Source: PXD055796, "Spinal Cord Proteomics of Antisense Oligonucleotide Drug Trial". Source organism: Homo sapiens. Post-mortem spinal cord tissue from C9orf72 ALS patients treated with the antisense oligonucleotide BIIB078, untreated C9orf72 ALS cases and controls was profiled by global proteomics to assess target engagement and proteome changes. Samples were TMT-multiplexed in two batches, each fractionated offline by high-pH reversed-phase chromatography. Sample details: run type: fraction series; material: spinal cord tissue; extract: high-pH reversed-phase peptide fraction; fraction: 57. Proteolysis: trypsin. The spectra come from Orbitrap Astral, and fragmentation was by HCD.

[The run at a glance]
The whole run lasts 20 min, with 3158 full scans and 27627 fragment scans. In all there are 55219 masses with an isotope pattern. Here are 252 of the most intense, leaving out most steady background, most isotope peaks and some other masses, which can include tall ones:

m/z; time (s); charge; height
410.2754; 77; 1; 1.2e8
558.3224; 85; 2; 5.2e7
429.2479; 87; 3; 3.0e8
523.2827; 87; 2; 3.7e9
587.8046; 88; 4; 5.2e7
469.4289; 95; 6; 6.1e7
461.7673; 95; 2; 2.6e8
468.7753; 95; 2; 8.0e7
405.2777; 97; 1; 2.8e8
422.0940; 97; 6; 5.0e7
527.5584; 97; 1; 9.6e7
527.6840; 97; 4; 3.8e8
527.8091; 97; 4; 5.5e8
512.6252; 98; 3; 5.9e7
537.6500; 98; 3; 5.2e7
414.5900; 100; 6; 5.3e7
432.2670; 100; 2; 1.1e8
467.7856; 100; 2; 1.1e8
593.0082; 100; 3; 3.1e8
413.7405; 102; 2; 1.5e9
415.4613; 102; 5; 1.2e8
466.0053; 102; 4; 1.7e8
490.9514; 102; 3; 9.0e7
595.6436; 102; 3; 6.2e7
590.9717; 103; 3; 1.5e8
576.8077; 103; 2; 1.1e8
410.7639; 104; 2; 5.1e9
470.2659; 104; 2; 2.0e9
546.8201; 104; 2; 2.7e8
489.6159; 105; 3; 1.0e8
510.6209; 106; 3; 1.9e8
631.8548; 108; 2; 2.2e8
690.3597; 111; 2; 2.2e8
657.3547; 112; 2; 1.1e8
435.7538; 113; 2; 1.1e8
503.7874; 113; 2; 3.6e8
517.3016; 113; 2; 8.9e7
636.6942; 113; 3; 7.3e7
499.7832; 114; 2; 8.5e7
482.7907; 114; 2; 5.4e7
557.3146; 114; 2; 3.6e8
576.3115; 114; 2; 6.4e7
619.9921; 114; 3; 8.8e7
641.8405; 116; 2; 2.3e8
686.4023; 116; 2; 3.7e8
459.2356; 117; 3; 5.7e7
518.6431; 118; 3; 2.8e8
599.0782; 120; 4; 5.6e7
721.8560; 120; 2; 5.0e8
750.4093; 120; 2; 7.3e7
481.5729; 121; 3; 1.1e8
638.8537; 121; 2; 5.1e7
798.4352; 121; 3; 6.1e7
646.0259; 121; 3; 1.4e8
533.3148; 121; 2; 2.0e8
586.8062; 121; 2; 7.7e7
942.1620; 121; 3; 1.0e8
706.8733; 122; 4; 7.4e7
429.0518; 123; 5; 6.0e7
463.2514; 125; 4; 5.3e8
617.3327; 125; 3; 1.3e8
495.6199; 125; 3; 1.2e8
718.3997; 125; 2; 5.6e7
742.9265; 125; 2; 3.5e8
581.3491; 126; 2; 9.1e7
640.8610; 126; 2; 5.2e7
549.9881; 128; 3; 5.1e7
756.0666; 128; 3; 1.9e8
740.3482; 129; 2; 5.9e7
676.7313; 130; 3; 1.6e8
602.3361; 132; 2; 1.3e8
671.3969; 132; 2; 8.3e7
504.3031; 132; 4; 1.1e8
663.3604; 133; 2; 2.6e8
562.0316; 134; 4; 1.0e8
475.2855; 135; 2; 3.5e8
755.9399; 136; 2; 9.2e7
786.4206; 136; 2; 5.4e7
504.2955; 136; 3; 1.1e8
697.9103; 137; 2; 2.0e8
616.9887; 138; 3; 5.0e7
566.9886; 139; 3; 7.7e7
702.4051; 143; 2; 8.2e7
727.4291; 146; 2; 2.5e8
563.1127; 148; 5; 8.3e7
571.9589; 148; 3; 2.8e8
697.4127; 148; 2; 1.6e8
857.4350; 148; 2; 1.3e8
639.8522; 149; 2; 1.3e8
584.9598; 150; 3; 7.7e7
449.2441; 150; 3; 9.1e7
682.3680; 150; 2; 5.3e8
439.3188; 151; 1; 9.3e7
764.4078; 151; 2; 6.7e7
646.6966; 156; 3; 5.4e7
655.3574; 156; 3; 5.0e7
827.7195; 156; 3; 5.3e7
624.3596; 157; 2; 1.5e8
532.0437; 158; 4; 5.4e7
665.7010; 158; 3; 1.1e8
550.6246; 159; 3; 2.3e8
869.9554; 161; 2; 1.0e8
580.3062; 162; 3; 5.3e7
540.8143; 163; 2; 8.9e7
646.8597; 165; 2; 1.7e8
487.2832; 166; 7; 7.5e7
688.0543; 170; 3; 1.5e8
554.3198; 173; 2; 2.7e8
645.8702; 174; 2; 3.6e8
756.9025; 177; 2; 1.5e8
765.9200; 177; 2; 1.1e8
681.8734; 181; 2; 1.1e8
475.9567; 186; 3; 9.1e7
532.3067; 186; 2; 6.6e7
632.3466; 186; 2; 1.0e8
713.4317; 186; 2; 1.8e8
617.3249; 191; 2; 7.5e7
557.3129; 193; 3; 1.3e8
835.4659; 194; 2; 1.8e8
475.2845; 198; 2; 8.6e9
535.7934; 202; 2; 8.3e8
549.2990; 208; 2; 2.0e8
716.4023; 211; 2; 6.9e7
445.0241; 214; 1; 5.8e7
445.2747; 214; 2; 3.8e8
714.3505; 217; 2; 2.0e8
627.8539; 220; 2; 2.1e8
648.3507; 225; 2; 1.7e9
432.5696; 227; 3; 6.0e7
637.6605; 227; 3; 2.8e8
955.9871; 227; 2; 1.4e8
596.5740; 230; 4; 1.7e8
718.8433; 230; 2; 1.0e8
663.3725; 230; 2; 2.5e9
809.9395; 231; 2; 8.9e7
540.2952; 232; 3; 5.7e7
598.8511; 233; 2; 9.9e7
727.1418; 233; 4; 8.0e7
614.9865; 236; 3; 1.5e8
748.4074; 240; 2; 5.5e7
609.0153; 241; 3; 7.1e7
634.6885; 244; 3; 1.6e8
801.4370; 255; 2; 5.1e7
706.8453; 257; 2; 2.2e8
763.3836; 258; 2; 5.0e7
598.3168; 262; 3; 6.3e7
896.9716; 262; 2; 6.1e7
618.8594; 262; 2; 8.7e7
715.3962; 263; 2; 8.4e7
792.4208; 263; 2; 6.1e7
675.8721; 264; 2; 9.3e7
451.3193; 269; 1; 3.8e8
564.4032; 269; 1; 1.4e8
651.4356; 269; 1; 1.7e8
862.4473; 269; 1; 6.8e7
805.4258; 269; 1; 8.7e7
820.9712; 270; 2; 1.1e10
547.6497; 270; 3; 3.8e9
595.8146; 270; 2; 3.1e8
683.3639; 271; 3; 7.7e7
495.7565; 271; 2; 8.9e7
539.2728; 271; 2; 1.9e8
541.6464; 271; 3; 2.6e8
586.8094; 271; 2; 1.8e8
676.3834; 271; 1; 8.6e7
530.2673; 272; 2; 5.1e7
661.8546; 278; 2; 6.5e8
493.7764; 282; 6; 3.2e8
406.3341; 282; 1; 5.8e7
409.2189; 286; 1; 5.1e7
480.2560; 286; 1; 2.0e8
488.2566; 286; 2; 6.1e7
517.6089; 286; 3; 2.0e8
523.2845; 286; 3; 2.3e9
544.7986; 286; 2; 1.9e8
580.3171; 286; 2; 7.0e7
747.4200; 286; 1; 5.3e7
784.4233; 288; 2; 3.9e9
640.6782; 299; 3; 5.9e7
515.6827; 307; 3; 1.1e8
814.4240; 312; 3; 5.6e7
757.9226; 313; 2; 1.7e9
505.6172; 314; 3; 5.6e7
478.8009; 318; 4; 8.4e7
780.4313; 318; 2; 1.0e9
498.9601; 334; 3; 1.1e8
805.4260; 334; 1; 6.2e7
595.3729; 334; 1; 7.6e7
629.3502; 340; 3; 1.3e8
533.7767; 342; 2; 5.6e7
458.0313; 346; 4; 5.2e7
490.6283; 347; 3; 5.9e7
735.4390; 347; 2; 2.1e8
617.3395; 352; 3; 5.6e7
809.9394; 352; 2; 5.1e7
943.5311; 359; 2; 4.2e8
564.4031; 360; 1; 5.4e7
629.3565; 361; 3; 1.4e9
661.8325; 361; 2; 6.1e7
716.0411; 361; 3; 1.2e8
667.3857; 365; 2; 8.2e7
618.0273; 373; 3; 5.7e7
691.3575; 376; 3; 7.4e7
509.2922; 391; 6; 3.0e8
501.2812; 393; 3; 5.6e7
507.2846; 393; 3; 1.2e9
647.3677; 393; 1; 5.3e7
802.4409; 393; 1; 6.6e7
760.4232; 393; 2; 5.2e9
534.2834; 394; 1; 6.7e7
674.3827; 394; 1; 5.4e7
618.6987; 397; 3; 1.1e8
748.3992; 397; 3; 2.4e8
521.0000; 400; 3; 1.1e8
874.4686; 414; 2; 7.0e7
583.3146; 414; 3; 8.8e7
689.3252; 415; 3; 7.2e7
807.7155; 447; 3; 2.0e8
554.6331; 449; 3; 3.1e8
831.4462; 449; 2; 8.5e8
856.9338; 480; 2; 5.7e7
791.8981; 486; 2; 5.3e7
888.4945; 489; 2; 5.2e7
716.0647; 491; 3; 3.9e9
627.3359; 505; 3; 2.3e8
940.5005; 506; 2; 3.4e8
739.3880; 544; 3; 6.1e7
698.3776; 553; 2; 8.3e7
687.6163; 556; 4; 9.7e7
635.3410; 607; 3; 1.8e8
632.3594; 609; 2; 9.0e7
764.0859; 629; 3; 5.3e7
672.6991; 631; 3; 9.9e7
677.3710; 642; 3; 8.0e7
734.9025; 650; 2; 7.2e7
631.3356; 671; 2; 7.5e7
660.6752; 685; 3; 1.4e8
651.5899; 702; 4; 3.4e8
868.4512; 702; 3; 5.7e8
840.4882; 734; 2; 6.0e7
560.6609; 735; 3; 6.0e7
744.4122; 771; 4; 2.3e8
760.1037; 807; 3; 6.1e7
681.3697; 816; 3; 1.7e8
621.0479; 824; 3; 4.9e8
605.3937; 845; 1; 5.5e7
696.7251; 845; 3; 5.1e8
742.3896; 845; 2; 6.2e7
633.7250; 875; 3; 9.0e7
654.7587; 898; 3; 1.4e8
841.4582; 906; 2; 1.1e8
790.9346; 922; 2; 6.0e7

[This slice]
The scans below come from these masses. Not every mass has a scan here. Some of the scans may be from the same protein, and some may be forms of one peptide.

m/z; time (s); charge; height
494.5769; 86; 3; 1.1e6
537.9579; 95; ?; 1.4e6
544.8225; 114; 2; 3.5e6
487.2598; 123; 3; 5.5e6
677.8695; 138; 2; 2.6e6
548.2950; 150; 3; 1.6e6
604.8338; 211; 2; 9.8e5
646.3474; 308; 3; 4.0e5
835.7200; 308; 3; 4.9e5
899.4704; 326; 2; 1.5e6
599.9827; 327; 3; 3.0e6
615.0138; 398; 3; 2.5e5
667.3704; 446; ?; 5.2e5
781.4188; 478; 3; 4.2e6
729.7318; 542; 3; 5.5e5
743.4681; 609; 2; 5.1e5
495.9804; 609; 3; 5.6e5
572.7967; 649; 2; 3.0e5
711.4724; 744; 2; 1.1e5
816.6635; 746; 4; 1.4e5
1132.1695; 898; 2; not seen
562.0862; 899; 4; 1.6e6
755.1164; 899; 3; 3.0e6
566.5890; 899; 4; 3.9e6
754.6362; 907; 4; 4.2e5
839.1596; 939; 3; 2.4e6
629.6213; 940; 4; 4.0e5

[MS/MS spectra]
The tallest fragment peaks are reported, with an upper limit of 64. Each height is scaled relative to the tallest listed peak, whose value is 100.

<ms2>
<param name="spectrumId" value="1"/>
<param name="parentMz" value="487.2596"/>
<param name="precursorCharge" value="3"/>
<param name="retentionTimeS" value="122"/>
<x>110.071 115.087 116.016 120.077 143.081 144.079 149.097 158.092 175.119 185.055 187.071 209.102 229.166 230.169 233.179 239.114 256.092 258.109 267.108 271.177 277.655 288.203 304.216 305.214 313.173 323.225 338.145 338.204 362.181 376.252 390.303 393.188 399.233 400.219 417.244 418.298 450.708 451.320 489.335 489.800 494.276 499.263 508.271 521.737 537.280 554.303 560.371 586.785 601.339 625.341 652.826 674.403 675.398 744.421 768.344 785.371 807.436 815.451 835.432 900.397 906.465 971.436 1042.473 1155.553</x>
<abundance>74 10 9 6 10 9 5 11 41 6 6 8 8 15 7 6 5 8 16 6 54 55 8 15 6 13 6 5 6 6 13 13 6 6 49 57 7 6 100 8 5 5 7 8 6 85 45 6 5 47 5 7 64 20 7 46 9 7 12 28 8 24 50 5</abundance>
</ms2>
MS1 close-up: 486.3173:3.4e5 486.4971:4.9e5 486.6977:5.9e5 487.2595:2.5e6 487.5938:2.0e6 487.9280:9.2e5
Peak identities: b2 at 489.335, y4 at 554.303, immonium H at 110.071, b4 at 675.398, b1 at 418.298, y2 at 288.203, y4^2+ at 277.655, y9 at 1042.473, y3 at 417.244, y5 at 625.341, y6 at 785.371, b3 at 560.371, y1 at 175.119, y7 at 900.397, y8 at 971.436, internal HE at 267.108, whole tag at 305.214, y6^2+ at 393.188, a1 at 390.303, b5 at 835.432, y1-NH3 at 158.092, internal AA at 143.081, internal AA-CO at 115.087, a5 at 807.436, internal AAD at 258.109, y9^2+ at 521.737, b6 at 906.465, internal AH at 209.102, y6-NH3 at 768.344, b8^2+ at 586.785, y3-NH3 at 400.219, y3-H2O at 399.233, y2-NH3 at 271.177, internal AHE at 338.145, y4-NH3 at 537.280, internal AD at 187.071, internal HE-CO at 239.114, y5^2+ at 313.173
Top hit: (+304.21)-LAADC(+57.02)AHELR
Confidence: 99%
Next best: none found
From: Dehydrogenase/reductase SDR family member 1 (DHRS1, Q96LJ7)

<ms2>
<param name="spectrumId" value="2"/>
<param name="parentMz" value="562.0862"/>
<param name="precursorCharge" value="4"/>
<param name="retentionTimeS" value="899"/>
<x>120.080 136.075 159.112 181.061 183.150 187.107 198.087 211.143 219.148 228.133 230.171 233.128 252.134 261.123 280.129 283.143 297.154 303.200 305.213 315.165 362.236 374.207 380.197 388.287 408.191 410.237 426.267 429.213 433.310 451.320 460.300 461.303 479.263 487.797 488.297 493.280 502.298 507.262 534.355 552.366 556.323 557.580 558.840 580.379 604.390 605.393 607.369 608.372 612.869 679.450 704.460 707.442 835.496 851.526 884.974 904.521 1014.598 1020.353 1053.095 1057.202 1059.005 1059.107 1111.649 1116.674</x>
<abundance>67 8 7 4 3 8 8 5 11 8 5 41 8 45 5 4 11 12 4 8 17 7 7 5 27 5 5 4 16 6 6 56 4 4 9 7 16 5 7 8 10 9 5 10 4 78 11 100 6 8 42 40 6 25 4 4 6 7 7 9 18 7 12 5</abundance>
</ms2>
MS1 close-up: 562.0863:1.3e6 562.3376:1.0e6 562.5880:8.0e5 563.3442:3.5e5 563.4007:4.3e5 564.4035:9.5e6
Peak identities: b3 at 608.372, y3 at 605.393, immonium F at 120.080, b2 at 461.303, internal PY at 261.123, y4 at 704.460, internal PY-CO at 233.128, b4 at 707.442, internal PYF at 408.191, y5 at 851.526, b1 at 362.236, a2 at 433.310, y7 at 1111.649, y3^2+ at 303.200, internal VQS-H2O at 297.154, y7^2+ at 556.323, a3 at 580.379, precursor-H2O^4+ at 557.580, immonium Y at 136.075, internal VQS at 315.165, internal SV at 187.107, internal VQ at 228.133, internal LPY at 374.207, internal SV-CO at 159.112, y2 at 534.355, y8^2+ at 612.869, y1 at 451.320, b5 at 835.496, y6 at 1014.598, y5^2+ at 426.267, b8-H2O at 1116.674, internal LP at 211.143, internal PYFV at 507.262, b6-H2O at 904.521, whole tag at 305.213, internal LP-CO at 183.150
Top hit: (+304.21)-GVFVQSVLPYFVAT(-18.01)K(+304.21)
Confidence: 80%
Next best: none found
From: Very-long-chain 3-oxoacyl-CoA reductase (HSD17B12, Q53GQ0), if the peptide is right

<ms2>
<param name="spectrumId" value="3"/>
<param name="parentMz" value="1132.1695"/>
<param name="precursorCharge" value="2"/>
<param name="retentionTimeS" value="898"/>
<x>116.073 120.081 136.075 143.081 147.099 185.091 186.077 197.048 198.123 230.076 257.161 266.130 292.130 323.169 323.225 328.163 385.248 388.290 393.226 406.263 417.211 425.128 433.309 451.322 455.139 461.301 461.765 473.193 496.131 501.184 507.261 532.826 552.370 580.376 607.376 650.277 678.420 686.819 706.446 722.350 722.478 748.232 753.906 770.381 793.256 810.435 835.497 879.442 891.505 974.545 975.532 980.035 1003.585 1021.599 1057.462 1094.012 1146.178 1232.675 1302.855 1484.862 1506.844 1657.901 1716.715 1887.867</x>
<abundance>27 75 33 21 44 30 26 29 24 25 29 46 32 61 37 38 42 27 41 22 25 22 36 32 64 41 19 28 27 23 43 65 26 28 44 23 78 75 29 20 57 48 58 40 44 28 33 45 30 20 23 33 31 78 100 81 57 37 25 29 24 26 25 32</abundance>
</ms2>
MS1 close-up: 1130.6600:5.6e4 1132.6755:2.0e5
Peak identities: b7 at 1021.599, immonium F at 120.081, y4 at 722.478, b2 at 461.301, a2 at 433.309, immonium Y at 136.075, b5 at 835.497, y1 at 451.322, b7-H2O at 1003.585, a3 at 580.376, y2 at 552.370
Top hit: (+304.21)-GVFVQSVLPYFVATK(+304.21)
Confidence: 90%
Next best: none found
From: Very-long-chain 3-oxoacyl-CoA reductase (HSD17B12, Q53GQ0)

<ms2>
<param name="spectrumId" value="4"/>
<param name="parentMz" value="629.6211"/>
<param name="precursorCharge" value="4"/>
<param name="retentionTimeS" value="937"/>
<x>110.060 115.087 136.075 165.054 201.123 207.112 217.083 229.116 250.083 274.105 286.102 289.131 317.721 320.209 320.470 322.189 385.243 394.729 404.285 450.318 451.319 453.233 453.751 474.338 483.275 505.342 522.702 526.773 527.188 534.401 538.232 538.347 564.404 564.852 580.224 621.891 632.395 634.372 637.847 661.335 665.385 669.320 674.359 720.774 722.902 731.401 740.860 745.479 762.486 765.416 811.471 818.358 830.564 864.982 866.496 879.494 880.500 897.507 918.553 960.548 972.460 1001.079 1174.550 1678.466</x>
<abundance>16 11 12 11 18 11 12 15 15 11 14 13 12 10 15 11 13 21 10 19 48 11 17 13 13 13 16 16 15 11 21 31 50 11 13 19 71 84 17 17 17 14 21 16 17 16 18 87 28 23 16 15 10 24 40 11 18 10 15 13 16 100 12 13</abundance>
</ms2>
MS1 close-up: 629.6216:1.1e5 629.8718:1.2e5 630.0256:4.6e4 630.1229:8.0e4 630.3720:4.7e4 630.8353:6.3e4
Peak identities: b4 at 745.479, b3 at 632.395, y1 at 451.319, y2 at 538.347, y11^2+ at 722.902, y9^2+ at 637.847, y6 at 960.548, immonium Y at 136.075, b1 at 404.285, y3^2+ at 320.209
Top hit: (+304.21)-VLDLIVNGISINSAYTSK(+304.21)
Confidence: 99%
Next best: none found
From: Plasma membrane calcium-transporting ATPase 4 (ATP2B4, P23634)

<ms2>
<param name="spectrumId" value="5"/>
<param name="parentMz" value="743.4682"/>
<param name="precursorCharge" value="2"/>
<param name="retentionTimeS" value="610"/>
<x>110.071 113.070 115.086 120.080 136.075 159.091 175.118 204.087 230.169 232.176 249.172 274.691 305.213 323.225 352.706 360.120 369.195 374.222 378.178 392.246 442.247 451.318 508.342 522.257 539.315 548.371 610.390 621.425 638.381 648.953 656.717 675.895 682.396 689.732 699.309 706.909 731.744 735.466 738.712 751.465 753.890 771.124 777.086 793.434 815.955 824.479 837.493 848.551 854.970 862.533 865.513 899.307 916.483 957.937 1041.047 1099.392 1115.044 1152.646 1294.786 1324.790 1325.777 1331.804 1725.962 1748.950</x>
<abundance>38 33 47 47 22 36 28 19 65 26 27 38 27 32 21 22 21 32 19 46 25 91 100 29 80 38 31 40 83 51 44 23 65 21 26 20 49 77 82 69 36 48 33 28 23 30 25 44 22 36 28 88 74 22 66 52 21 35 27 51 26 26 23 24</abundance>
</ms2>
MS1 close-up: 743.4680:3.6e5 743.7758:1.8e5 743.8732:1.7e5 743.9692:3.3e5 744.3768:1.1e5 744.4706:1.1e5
Peak identities: y2 at 508.342, y1 at 451.318, b3 at 638.381, b2 at 539.315, y4 at 735.466, b4 at 751.465, immonium F at 120.080, b1 at 392.246, y5 at 848.551, y3 at 621.425, a3 at 610.390, b5 at 865.513, whole tag at 305.213
Top hit: (+304.21)-SFVLNLGK(+304.21)
Confidence: 99%
Next best: none found
From: Galectin-1 (LGALS1, P09382)

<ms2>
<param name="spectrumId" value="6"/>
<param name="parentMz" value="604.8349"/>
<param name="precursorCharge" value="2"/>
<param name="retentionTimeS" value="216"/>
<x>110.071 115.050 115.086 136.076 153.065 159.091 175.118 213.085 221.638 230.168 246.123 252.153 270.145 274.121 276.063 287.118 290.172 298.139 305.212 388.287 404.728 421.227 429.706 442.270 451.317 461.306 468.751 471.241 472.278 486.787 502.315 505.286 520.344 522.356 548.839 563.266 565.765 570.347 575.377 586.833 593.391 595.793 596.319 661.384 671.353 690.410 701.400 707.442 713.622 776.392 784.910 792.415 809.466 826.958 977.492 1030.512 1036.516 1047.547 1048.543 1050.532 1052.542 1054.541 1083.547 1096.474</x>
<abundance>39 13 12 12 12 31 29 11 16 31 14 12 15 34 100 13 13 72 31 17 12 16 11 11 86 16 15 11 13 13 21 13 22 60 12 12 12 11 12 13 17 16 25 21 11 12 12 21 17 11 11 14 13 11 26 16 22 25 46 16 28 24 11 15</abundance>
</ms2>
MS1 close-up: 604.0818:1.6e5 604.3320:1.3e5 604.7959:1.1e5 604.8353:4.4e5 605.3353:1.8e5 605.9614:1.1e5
Peak identities: b2 at 276.063, y1 at 451.317, y2 at 522.356, whole tag at 305.212, precursor-NH3^2+ at 596.319, y4 at 707.442, y3 at 593.391, y4-NH3 at 690.410, y3-H2O at 575.377
Top hit: DC(+57.02)LINAAK(+304.21)
Confidence: 99%
Next best: none found
From: T-complex protein 1 subunit alpha (TCP1, P17987)

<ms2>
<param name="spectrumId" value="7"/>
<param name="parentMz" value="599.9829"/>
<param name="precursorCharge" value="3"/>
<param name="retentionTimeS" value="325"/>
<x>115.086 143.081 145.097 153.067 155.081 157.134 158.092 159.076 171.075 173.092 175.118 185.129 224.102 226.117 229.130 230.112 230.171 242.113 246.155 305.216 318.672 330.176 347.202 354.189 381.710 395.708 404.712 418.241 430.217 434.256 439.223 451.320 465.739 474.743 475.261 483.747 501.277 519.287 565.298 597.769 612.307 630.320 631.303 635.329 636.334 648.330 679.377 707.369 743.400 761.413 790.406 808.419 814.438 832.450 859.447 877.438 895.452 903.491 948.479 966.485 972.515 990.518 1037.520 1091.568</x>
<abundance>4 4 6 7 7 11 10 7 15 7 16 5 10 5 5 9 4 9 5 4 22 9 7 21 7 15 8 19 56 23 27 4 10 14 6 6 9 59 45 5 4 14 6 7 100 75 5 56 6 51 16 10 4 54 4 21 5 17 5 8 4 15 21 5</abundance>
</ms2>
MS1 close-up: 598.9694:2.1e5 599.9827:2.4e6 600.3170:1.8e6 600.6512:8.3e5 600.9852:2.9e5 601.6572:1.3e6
Peak identities: b3 at 636.334, y6 at 648.330, y5 at 519.287, b4 at 707.369, y8 at 832.450, y7 at 761.413, b2 at 565.298, b1 at 434.256, b6-H2O at 877.438, b8 at 1037.520, y4 at 418.241, y9 at 903.491, b5-H2O at 790.406, y1 at 175.118, y10 at 990.518, y6-H2O at 630.320, internal AI-CO at 157.134, b5 at 808.419, y1-NH3 at 158.092, y3-NH3 at 330.176, y5-H2O at 501.277, internal SAA at 230.112, b7 at 966.485, internal AT-H2O at 155.081, y3 at 347.202, internal SA at 159.076, internal AT at 173.092, internal AT-CO at 145.097, y7-H2O at 743.400, y6-NH3 at 631.303, y2 at 246.155, y11 at 1091.568, a4 at 679.377, b6 at 895.452, b7-H2O at 948.479, y2-NH3 at 229.130, internal AI at 185.129, whole tag at 305.216, y8-H2O at 814.438, internal AA at 143.081, internal AA-CO at 115.086, y10-H2O at 972.515
Top hit: (+304.21)-EMAATSAAIETATAR
Confidence: 99%
Next best: none found
From: Huntingtin-interacting protein 1 (HIP1, O00291)

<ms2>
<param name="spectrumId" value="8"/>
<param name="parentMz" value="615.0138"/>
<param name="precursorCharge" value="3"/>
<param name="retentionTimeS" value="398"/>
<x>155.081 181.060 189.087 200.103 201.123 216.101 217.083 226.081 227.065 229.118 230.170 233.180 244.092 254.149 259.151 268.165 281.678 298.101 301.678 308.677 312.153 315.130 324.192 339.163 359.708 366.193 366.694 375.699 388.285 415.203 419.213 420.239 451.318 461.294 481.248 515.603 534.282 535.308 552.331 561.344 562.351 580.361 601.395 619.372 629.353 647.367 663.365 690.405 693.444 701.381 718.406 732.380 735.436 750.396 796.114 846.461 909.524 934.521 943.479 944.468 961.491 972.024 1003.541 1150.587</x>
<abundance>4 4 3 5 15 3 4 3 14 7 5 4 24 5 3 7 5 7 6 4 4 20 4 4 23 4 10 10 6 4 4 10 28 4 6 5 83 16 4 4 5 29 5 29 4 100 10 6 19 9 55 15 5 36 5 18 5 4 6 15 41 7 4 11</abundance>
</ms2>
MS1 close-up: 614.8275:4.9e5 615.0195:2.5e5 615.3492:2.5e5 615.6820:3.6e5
Peak identities: b4 at 750.396, y2 at 580.361, y1 at 451.318, y3 at 693.444, b5-NH3 at 846.461, b2 at 535.308, b4-H2O at 732.380, b8 at 1150.587, b3 at 663.365, y5 at 909.524, y2-H2O at 562.351, y2-H2O^2+ at 281.678, b6 at 934.521, b7-H2O at 1003.541
Top hit: (+304.21)-TEQSLASELEK(+304.21)
Confidence: 99%
Next best: none found
From: Leucine zipper protein 1 (LUZP1, Q86V48)

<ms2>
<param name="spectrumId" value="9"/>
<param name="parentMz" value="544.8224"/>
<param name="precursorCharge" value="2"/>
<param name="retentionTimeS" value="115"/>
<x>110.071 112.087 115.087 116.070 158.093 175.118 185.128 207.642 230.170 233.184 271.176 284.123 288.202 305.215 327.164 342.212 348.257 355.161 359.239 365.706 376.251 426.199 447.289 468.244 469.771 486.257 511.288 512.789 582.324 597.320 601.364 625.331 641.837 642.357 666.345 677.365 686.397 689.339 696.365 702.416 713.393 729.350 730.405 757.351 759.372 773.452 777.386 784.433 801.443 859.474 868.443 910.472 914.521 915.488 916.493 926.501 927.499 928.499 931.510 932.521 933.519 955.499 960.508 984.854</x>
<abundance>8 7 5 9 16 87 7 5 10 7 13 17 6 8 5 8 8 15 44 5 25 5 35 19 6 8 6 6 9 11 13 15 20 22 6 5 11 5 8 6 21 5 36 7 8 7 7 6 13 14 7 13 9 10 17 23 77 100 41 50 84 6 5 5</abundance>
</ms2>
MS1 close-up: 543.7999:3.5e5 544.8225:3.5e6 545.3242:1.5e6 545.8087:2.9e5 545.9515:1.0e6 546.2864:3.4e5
Peak identities: y1 at 175.118, y3 at 359.239, b5 at 730.405, b2 at 447.289, b1 at 376.251, y6 at 642.357, y7 at 713.393, internal PGEAL at 468.244, internal PGE at 284.123, y1-NH3 at 158.093, y6-NH3 at 625.331, internal APGE at 355.161, b6 at 801.443, y2-NH3 at 271.176, b4 at 601.364, b7 at 914.521, y3-NH3 at 342.212, a1 at 348.257, whole tag at 305.215, y7-NH3 at 696.365, immonium R-NH3 at 112.087, a6 at 773.452, y2 at 288.202
Top hit: (+304.21)-AAPGEALR
Confidence: 99%
Next best: none found
From: Leucine zipper protein 1 (LUZP1, Q86V48)

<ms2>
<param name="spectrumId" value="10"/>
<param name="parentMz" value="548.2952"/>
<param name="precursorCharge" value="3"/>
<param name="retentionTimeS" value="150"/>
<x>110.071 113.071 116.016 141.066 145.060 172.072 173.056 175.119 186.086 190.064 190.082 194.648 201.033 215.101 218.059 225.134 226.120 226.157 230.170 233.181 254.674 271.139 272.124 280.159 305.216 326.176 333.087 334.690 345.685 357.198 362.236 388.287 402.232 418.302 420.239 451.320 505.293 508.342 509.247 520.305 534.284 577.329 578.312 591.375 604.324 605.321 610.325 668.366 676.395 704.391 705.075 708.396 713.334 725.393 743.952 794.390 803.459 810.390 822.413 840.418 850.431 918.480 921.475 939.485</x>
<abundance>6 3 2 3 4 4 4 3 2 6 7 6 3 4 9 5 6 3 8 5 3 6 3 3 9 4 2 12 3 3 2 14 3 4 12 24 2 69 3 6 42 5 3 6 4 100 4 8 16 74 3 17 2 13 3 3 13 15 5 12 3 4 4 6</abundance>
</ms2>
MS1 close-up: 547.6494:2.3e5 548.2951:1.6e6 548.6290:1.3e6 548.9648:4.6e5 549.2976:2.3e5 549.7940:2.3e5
Peak identities: b4 at 605.321, b5 at 704.391, y2 at 508.342, b3 at 534.284, y1 at 451.320, a5 at 676.395, y4 at 725.393, b6 at 803.459, y5 at 840.418, y3^2+ at 334.690, whole tag at 305.216, internal GC(+57.02) at 218.059, y3 at 668.366, y6 at 939.485, internal GC(+57.02)-CO at 190.064, a4 at 577.329, y5-H2O at 822.413, internal GN(+0.98) at 173.056, internal VD at 215.101, y3-NH3^2+ at 326.176, internal GN(+0.98)-CO at 145.060, y6-H2O at 921.475, b7 at 918.480, internal VDG at 272.124, y2^2+ at 254.674, internal DGC(+57.02) at 333.087, b1 at 362.236
Top hit: (+304.21)-GGN(+0.98)AVVDGC(+57.02)GK(+304.21)
Confidence: 70%
Next best: none found
From: Glutamate--cysteine ligase catalytic subunit (GCLC, P48506), if the peptide is right

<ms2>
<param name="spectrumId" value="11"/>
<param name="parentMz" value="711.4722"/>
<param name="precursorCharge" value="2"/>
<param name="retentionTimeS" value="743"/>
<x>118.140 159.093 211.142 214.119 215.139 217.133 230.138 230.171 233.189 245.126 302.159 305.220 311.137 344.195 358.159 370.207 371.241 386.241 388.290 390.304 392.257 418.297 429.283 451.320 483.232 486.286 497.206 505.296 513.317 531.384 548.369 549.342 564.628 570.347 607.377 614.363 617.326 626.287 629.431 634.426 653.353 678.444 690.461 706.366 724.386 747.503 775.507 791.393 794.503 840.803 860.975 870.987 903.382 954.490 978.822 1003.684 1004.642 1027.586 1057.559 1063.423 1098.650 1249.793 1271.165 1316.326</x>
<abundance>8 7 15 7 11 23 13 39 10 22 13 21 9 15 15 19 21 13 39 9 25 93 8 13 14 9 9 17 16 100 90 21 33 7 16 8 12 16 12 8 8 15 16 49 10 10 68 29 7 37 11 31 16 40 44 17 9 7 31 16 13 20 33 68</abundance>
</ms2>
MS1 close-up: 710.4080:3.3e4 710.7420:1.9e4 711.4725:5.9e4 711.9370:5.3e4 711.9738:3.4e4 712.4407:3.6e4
Peak identities: b2 at 531.384, b1 at 418.297, y2 at 548.369, b4 at 775.507, internal PFV at 344.195, y1 at 451.320, y3-H2O at 629.431, a4 at 747.503, a1 at 390.304, y6 at 1004.642, y4 at 794.503
Top hit: (+304.21)-LIPFVPK(+304.21)
Confidence: 75%
Next best: none found
From: HHIP-like protein 1 (HHIPL1, Q96JK4), if the peptide is right

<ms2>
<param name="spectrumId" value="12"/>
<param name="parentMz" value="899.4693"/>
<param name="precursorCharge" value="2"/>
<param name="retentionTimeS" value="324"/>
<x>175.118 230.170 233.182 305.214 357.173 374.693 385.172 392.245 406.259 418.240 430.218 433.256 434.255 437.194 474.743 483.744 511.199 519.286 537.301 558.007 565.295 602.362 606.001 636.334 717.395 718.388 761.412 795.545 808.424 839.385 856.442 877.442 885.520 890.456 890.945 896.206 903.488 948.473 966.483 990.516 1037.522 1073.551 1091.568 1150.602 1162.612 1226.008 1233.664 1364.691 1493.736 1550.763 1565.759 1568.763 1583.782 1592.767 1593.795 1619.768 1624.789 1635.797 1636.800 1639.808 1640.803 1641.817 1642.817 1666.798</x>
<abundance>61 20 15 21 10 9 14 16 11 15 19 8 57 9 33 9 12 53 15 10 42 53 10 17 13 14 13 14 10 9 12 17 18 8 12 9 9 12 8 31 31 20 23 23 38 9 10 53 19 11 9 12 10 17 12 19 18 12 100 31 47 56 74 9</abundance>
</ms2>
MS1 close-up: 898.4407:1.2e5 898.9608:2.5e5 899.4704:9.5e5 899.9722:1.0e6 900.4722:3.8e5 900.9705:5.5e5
Same neutral mass as scan 7, in a different charge state and at about the same time. Recurring here: that scan's b8, y1, y4, y5, y7, y9, y10 and y11.
Peak identities: y1 at 175.118, b1 at 434.255, y5 at 519.286, y14 at 1364.691, b2 at 565.295, y12 at 1162.612, y10 at 990.516, b8 at 1037.522, b9 at 1150.602, y11 at 1091.568, whole tag at 305.214, y11-H2O at 1073.551, b6-H2O at 877.442, b3 at 636.334, a2 at 537.301, y4 at 418.240, y7 at 761.412, precursor-NH3^2+ at 890.945, b7-H2O at 948.473, a1 at 406.259, b5 at 808.424, y9 at 903.488, precursor-H2O^2+ at 890.456, b7 at 966.483
Top hit: (+304.21)-EMAATSAAIETATAR
Confidence: 99%
Next best: none found
From: Huntingtin-interacting protein 1 (HIP1, O00291)

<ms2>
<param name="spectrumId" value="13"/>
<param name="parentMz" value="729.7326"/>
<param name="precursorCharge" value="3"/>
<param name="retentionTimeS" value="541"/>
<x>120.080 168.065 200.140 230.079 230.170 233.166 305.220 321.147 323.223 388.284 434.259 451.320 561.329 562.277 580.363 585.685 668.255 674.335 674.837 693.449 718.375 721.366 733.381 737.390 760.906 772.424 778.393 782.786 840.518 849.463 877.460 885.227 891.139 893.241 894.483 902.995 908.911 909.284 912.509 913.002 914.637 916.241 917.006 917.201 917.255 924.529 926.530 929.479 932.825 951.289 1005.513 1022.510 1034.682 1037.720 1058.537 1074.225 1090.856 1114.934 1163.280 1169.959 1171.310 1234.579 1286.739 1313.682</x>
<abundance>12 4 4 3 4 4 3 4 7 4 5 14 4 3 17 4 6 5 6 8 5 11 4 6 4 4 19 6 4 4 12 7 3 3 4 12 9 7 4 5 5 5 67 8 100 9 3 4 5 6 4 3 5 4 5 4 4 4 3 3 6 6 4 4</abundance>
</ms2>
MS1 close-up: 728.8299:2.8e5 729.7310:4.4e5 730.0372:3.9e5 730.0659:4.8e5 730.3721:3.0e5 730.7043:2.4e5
Peak identities: b5 at 778.393, y2 at 580.363, y1 at 451.320, immonium F at 120.080, b6 at 877.460, b4 at 721.366, y3 at 693.449, b9 at 1234.579, b1 at 434.259, b7 at 1005.513, a6 at 849.463, y4 at 840.518
Top hit: (+304.21)-EESAGVQDNLFLEK(+304.21)
Confidence: 99%
Next best: none found
From: Nuclear factor NF-kappa-B p105 subunit (NFKB1, P19838)

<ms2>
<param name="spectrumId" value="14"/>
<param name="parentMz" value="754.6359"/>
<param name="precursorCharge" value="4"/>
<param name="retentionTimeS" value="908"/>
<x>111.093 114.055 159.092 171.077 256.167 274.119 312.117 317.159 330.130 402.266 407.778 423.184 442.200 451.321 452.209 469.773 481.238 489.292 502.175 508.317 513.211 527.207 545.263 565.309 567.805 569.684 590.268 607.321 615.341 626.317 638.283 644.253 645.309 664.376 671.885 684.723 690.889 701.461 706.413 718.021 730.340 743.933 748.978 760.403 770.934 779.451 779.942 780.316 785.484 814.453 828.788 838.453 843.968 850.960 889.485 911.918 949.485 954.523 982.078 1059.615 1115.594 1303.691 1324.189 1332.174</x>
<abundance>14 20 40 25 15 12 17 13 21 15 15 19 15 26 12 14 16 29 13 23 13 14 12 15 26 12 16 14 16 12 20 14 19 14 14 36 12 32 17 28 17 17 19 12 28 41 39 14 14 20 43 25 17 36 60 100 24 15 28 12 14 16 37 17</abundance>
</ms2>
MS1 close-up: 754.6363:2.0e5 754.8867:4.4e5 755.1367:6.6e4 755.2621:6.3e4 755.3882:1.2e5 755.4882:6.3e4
Peak identities: y12^2+ at 779.451, immonium W at 159.092, y3 at 701.461, y12-NH3^2+ at 770.934, y1 at 451.321, y6^2+ at 508.317, b3 at 330.130, b1 at 114.055, y13^2+ at 843.968, y11^2+ at 743.933, b3-H2O at 312.117, internal ALA at 256.167, y4^2+ at 407.778, y9-NH3^2+ at 664.376, internal DEQE at 502.175
Top hit: (+42.01)-ATDSWALAVDEQEAAAESLSNLHLK(+304.21)
Confidence: 90%
Next best: none found
From: ATP-dependent RNA helicase DDX19B (DDX19B, Q9UMR2)

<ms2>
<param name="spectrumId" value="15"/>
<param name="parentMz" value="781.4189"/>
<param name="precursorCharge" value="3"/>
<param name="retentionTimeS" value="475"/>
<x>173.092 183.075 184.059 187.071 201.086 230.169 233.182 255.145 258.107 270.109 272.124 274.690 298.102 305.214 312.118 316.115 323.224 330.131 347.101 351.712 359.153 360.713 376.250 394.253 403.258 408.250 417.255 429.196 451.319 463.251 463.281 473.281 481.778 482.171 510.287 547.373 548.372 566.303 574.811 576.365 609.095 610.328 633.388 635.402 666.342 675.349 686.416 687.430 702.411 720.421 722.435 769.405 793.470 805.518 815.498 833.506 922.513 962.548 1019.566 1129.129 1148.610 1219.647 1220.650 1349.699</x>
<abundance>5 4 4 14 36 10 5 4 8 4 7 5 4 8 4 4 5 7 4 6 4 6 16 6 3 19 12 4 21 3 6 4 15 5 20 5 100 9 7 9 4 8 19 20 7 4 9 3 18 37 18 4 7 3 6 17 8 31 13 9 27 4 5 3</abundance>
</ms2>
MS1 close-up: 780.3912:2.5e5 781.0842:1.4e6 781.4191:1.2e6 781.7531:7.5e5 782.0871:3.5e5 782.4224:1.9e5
Peak identities: y2 at 548.372, b5 at 720.421, internal EA at 201.086, b7 at 962.548, b9 at 1148.610, y1 at 451.319, y3 at 635.402, b4 at 633.388, b5-H2O at 702.411, y4 at 722.435, b6 at 833.506, b1 at 376.250, internal EG at 187.071, b8 at 1019.566, b3 at 576.365, y6 at 922.513, whole tag at 305.214, internal GEA at 258.107, internal AEA at 272.124, y5 at 793.470, internal EAE at 330.131, b6-H2O at 815.498, b2 at 463.281, y2^2+ at 274.690, b10 M+1 at 1220.650, internal EA-CO at 173.092, b10 at 1219.647, internal AEAS at 359.153, internal EGE-H2O at 298.102, internal EGE at 316.115, internal LEGE at 429.196, internal EA-H2O at 183.075, internal EAE-H2O at 312.118
Top hit: (+304.21)-ASLGSLEGEAEAEASSPK(+304.21) with an M+1 precursor
Confidence: 90%
Next best: none found
From: Neuroblast differentiation-associated protein AHNAK (AHNAK, Q09666)

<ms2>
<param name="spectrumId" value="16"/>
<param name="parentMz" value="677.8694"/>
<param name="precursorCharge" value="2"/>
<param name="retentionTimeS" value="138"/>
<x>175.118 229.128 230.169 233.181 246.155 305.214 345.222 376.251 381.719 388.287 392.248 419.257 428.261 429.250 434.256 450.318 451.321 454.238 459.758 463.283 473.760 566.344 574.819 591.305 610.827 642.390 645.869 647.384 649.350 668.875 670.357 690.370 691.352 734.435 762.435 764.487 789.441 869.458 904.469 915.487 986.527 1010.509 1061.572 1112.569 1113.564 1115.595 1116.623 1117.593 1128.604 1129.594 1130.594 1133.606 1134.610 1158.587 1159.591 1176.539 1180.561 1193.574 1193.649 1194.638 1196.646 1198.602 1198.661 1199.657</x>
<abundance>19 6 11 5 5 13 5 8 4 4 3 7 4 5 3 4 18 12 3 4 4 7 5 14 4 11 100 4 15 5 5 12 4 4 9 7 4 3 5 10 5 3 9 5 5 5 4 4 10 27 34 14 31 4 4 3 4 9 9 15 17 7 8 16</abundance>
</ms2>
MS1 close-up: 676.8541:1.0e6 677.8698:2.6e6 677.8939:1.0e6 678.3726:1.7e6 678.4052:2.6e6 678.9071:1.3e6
Peak identities: precursor-CH4SO^2+ at 645.869, y1 at 175.118, b4 at 649.350, whole tag at 305.214, y6-CH4SO at 642.390, y9-CH4SO at 915.487, b5 at 762.435, b1 at 376.251, y2-NH3 at 229.128, y2 at 246.155, precursor-H2O^2+ at 668.875, y4-NH3 at 429.250, y3 at 345.222, a5 at 734.435, b2 at 463.283, y4-H2O at 428.261, b9-CH4SO at 1116.623, b7 at 1010.509
Top hit: (+304.21)-ASGELM(+15.99)TVAR
Confidence: 90%
Next best: none found
From: Glutamate--cysteine ligase catalytic subunit (GCLC, P48506)
Likely co-fragmented peptide: (+304.21)-NGDVVDK(+304.21) (2+, m/z 677.89): y1 at 451.321, y2 at 566.344, b3 at 591.305, b4 at 690.370, y4 at 764.487, b5 at 789.441, b6 at 904.469

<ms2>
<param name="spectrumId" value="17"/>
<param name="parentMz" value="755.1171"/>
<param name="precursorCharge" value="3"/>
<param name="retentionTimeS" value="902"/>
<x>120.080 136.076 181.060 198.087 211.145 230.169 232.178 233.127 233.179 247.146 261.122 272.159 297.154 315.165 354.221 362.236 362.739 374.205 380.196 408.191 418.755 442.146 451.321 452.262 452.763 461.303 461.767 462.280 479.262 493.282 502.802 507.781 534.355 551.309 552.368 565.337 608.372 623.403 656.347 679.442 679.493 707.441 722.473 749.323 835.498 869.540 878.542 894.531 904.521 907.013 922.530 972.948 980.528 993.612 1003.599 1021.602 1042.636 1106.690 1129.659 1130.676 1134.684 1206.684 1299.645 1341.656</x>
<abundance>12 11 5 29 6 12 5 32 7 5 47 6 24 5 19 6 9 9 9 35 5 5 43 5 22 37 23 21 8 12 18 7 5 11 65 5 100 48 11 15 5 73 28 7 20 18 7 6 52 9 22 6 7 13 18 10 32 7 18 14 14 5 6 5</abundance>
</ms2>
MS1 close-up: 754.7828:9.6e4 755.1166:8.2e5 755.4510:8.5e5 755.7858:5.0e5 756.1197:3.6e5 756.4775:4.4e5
Same neutral mass as scan 3, at another charge and at about the same time. Shared peaks include scan 3's b2, b5, b7, y1, y2 and y4.
Peak identities: b3 at 608.372, b4 at 707.441, y2 at 552.368, b6-H2O at 904.521, y3 at 623.403, internal PY at 261.122, y1 at 451.321, b2 at 461.303, internal PYF at 408.191, internal PY-CO at 233.127, y4 at 722.473, internal VQS-H2O at 297.154, b6 at 922.530, b5 at 835.498, y5 at 869.540, b7-H2O at 1003.599, y7 at 1129.659, a4 at 679.442, b8 at 1134.684, a7 at 993.612, immonium F at 120.080, immonium Y at 136.076, b7 at 1021.602, internal LPY at 374.205, a8 at 1106.690, b1 at 362.236, internal LP at 211.145, internal VAT at 272.159, a6 at 894.531, internal VF at 247.146, y2-H2O at 534.355, internal VQS at 315.165, y7^2+ at 565.337
Top hit: (+304.21)-GVFVQSVLPYFVATK(+304.21)
Confidence: 99%
Next best: none found
From: Very-long-chain 3-oxoacyl-CoA reductase (HSD17B12, Q53GQ0)

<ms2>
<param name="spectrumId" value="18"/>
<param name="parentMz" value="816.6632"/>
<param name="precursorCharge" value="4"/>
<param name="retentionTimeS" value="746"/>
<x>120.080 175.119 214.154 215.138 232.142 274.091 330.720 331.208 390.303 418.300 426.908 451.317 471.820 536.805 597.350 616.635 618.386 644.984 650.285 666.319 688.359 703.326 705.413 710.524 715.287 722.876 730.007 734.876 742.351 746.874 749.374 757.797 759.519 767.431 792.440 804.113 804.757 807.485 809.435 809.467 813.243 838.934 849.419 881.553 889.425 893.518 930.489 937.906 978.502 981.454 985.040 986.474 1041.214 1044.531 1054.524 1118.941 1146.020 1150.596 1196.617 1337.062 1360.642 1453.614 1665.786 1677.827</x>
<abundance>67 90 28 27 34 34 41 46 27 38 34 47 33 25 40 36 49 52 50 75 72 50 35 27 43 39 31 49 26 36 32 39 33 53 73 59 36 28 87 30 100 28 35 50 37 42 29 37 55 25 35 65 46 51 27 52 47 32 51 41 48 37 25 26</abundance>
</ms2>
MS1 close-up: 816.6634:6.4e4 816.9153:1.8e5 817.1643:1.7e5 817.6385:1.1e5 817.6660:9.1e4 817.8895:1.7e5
Peak identities: y1 at 175.119, b4 at 809.435, y6 at 688.359, immonium F at 120.080, b15^3+ at 703.326, y3 at 331.208, b1 at 418.300, b12^2+ at 889.425, y2 at 232.142, y8 at 930.489, a1 at 390.303, b14-H2O^2+ at 981.454
Top hit: (+304.21)-IFEDPENPHHEQAMQLLLEEDIVGR
Confidence: 90%
Next best: none found
From: Ankyrin repeat domain-containing protein 45 (ANKRD45, Q5TZF3)

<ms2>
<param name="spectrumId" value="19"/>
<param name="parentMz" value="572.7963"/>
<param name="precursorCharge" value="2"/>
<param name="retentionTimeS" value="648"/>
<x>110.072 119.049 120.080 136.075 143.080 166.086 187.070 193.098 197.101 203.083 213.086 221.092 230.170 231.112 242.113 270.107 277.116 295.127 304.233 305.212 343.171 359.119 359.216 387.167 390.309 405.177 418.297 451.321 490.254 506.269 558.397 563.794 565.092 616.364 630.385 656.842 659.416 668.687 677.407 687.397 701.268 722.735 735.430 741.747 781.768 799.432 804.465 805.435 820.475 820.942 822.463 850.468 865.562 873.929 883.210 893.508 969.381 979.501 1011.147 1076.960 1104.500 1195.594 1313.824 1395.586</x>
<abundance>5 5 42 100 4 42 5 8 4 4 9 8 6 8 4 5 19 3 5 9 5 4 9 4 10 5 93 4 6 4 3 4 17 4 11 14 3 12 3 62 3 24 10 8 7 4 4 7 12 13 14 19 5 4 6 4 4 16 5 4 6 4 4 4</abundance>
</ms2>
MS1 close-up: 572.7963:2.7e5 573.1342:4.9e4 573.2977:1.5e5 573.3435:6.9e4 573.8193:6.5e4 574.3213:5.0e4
Peak identities: immonium Y at 136.075, b1 at 418.297, b4 at 687.397, immonium F at 120.080, y1 at 166.086, y2-H2O at 277.116, b6 at 979.501, whole tag at 305.212, internal PD at 213.086, internal GY-CO at 193.098, internal GY at 221.092, internal PDG at 270.107, precursor-H2O^2+ at 563.794, y2 at 295.127
Top hit: (+304.21)-LPDGYEF
Confidence: 98%
Next best: none found
From: Galectin-1 (LGALS1, P09382)

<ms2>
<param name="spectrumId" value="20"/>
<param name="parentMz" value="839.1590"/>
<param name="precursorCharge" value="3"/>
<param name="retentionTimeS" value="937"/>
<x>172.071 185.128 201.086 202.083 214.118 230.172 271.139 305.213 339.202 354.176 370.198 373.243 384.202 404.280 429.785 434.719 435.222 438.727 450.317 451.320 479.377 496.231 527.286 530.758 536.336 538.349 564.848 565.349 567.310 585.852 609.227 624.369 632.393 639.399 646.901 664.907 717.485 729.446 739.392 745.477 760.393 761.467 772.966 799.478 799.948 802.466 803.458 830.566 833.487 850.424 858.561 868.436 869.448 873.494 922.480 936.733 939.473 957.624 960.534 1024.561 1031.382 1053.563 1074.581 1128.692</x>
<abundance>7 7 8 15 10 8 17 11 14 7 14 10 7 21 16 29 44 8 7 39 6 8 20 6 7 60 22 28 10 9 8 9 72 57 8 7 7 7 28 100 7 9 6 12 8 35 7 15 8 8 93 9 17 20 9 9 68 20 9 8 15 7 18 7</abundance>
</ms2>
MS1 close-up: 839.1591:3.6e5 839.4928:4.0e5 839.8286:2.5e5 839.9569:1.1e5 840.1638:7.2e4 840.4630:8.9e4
The same neutral mass as scan 4, in a different charge state and at about the same time. Shared peaks include that scan's b1, b3, b4, y1, y2 and y6.
Peak identities: b4 at 745.477, b5 at 858.561, b3 at 632.393, y2 at 538.349, y3 at 639.399, y1 at 451.320, y4 at 802.466, b1 at 404.280, b6 at 957.624, y5 at 873.494, y7 at 1074.581, internal VNG at 271.139, internal NS at 202.083, a5 at 830.566, whole tag at 305.213, internal VN at 214.118, y6 at 960.534, precursor-NH3^3+ at 833.487, internal NG at 172.071, b8 at 1128.692, a4 at 717.485
Top hit: (+304.21)-VLDLIVNGISINSAYTSK(+304.21)
Confidence: 99%
Next best: none found
From: Plasma membrane calcium-transporting ATPase 4 (ATP2B4, P23634)

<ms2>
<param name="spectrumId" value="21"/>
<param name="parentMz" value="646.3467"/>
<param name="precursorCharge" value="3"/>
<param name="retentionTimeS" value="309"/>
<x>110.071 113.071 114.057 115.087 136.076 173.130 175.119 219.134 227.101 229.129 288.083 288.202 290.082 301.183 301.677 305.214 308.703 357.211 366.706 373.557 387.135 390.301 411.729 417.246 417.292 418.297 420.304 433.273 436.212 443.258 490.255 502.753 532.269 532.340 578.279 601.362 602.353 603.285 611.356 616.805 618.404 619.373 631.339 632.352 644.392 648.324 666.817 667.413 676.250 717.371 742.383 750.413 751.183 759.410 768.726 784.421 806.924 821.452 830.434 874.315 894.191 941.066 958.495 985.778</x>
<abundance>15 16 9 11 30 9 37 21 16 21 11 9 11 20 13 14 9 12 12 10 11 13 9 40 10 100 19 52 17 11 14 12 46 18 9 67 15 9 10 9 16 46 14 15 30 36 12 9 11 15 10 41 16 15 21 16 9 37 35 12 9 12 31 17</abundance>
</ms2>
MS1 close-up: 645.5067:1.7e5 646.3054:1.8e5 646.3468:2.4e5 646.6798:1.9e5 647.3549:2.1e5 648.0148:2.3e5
Peak identities: b3-H2O at 601.362, b1 at 433.273, b3 at 619.373, y4 at 532.269, b4 at 750.413, y3 at 417.246, b5 at 821.452, y1 at 175.119, y7 at 830.434, b2 at 532.340, y6 at 759.410, b3-NH3 at 602.353, y5 at 631.339, whole tag at 305.214, y6-NH3 at 742.383
Top hit: (+304.21)-QVSMARQ(+0.98)AQVDLER with an M+1 precursor
Confidence: 75%
Next best: (+304.21)-QVSMARQAQVDLER with an M+2 precursor - 10%
From: Huntingtin-interacting protein 1 (HIP1, O00291)

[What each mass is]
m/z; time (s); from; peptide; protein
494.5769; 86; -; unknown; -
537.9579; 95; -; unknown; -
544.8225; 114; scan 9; (+304.21)-AAPGEALR; LUZP1
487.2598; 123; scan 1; (+304.21)-LAADC(+57.02)AHELR; DHRS1
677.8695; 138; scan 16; (+304.21)-ASGELM(+15.99)TVAR; GCLC
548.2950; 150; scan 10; (+304.21)-GGN(+0.98)AVVDGC(+57.02)GK(+304.21) (uncertain); GCLC, if the peptide is right
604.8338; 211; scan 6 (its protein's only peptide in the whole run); DC(+57.02)LINAAK(+304.21); TCP1 (rests on one peptide)
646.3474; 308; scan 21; (+304.21)-QVSMARQ(+0.98)AQVDLER with an M+1 precursor (uncertain); HIP1
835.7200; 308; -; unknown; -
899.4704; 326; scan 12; (+304.21)-EMAATSAAIETATAR; HIP1
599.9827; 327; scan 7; (+304.21)-EMAATSAAIETATAR; HIP1
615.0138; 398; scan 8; (+304.21)-TEQSLASELEK(+304.21); LUZP1
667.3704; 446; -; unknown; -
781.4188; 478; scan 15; (+304.21)-ASLGSLEGEAEAEASSPK(+304.21) with an M+1 precursor; AHNAK
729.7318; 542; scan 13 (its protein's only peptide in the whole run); (+304.21)-EESAGVQDNLFLEK(+304.21); NFKB1 (rests on one peptide)
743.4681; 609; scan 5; (+304.21)-SFVLNLGK(+304.21); LGALS1
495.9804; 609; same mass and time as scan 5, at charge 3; (+304.21)-SFVLNLGK(+304.21); LGALS1
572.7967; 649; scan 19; (+304.21)-LPDGYEF; LGALS1
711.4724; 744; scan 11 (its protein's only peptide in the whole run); (+304.21)-LIPFVPK(+304.21) (uncertain); HHIPL1, if the peptide is right (rests on one peptide)
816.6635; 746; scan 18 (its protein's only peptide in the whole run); (+304.21)-IFEDPENPHHEQAMQLLLEEDIVGR; ANKRD45 (rests on one peptide)
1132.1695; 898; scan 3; (+304.21)-GVFVQSVLPYFVATK(+304.21); HSD17B12
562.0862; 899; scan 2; (+304.21)-GVFVQSVLPYFVAT(-18.01)K(+304.21) (uncertain); HSD17B12, if the peptide is right
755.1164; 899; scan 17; (+304.21)-GVFVQSVLPYFVATK(+304.21); HSD17B12
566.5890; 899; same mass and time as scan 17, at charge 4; (+304.21)-GVFVQSVLPYFVATK(+304.21); HSD17B12
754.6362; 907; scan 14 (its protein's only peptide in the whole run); (+42.01)-ATDSWALAVDEQEAAAESLSNLHLK(+304.21); DDX19B (rests on one peptide)
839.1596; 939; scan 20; (+304.21)-VLDLIVNGISINSAYTSK(+304.21); ATP2B4
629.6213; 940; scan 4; (+304.21)-VLDLIVNGISINSAYTSK(+304.21); ATP2B4

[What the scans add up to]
- Scans 5 and 19: 2 peptides of Galectin-1 (LGALS1, P09382). These scans cover residues 30-37 and 101-107 of its 135 residues.
- Scans 7, 12 and 21: 2 peptides of Huntingtin-interacting protein 1 (HIP1, O00291). These scans cover residues 495-508 and 786-800 of its 1037 residues.
- Scans 8 and 9: 2 peptides of Leucine zipper protein 1 (LUZP1, Q86V48). These scans cover residues 175-185 and 808-815 of its 1076 residues.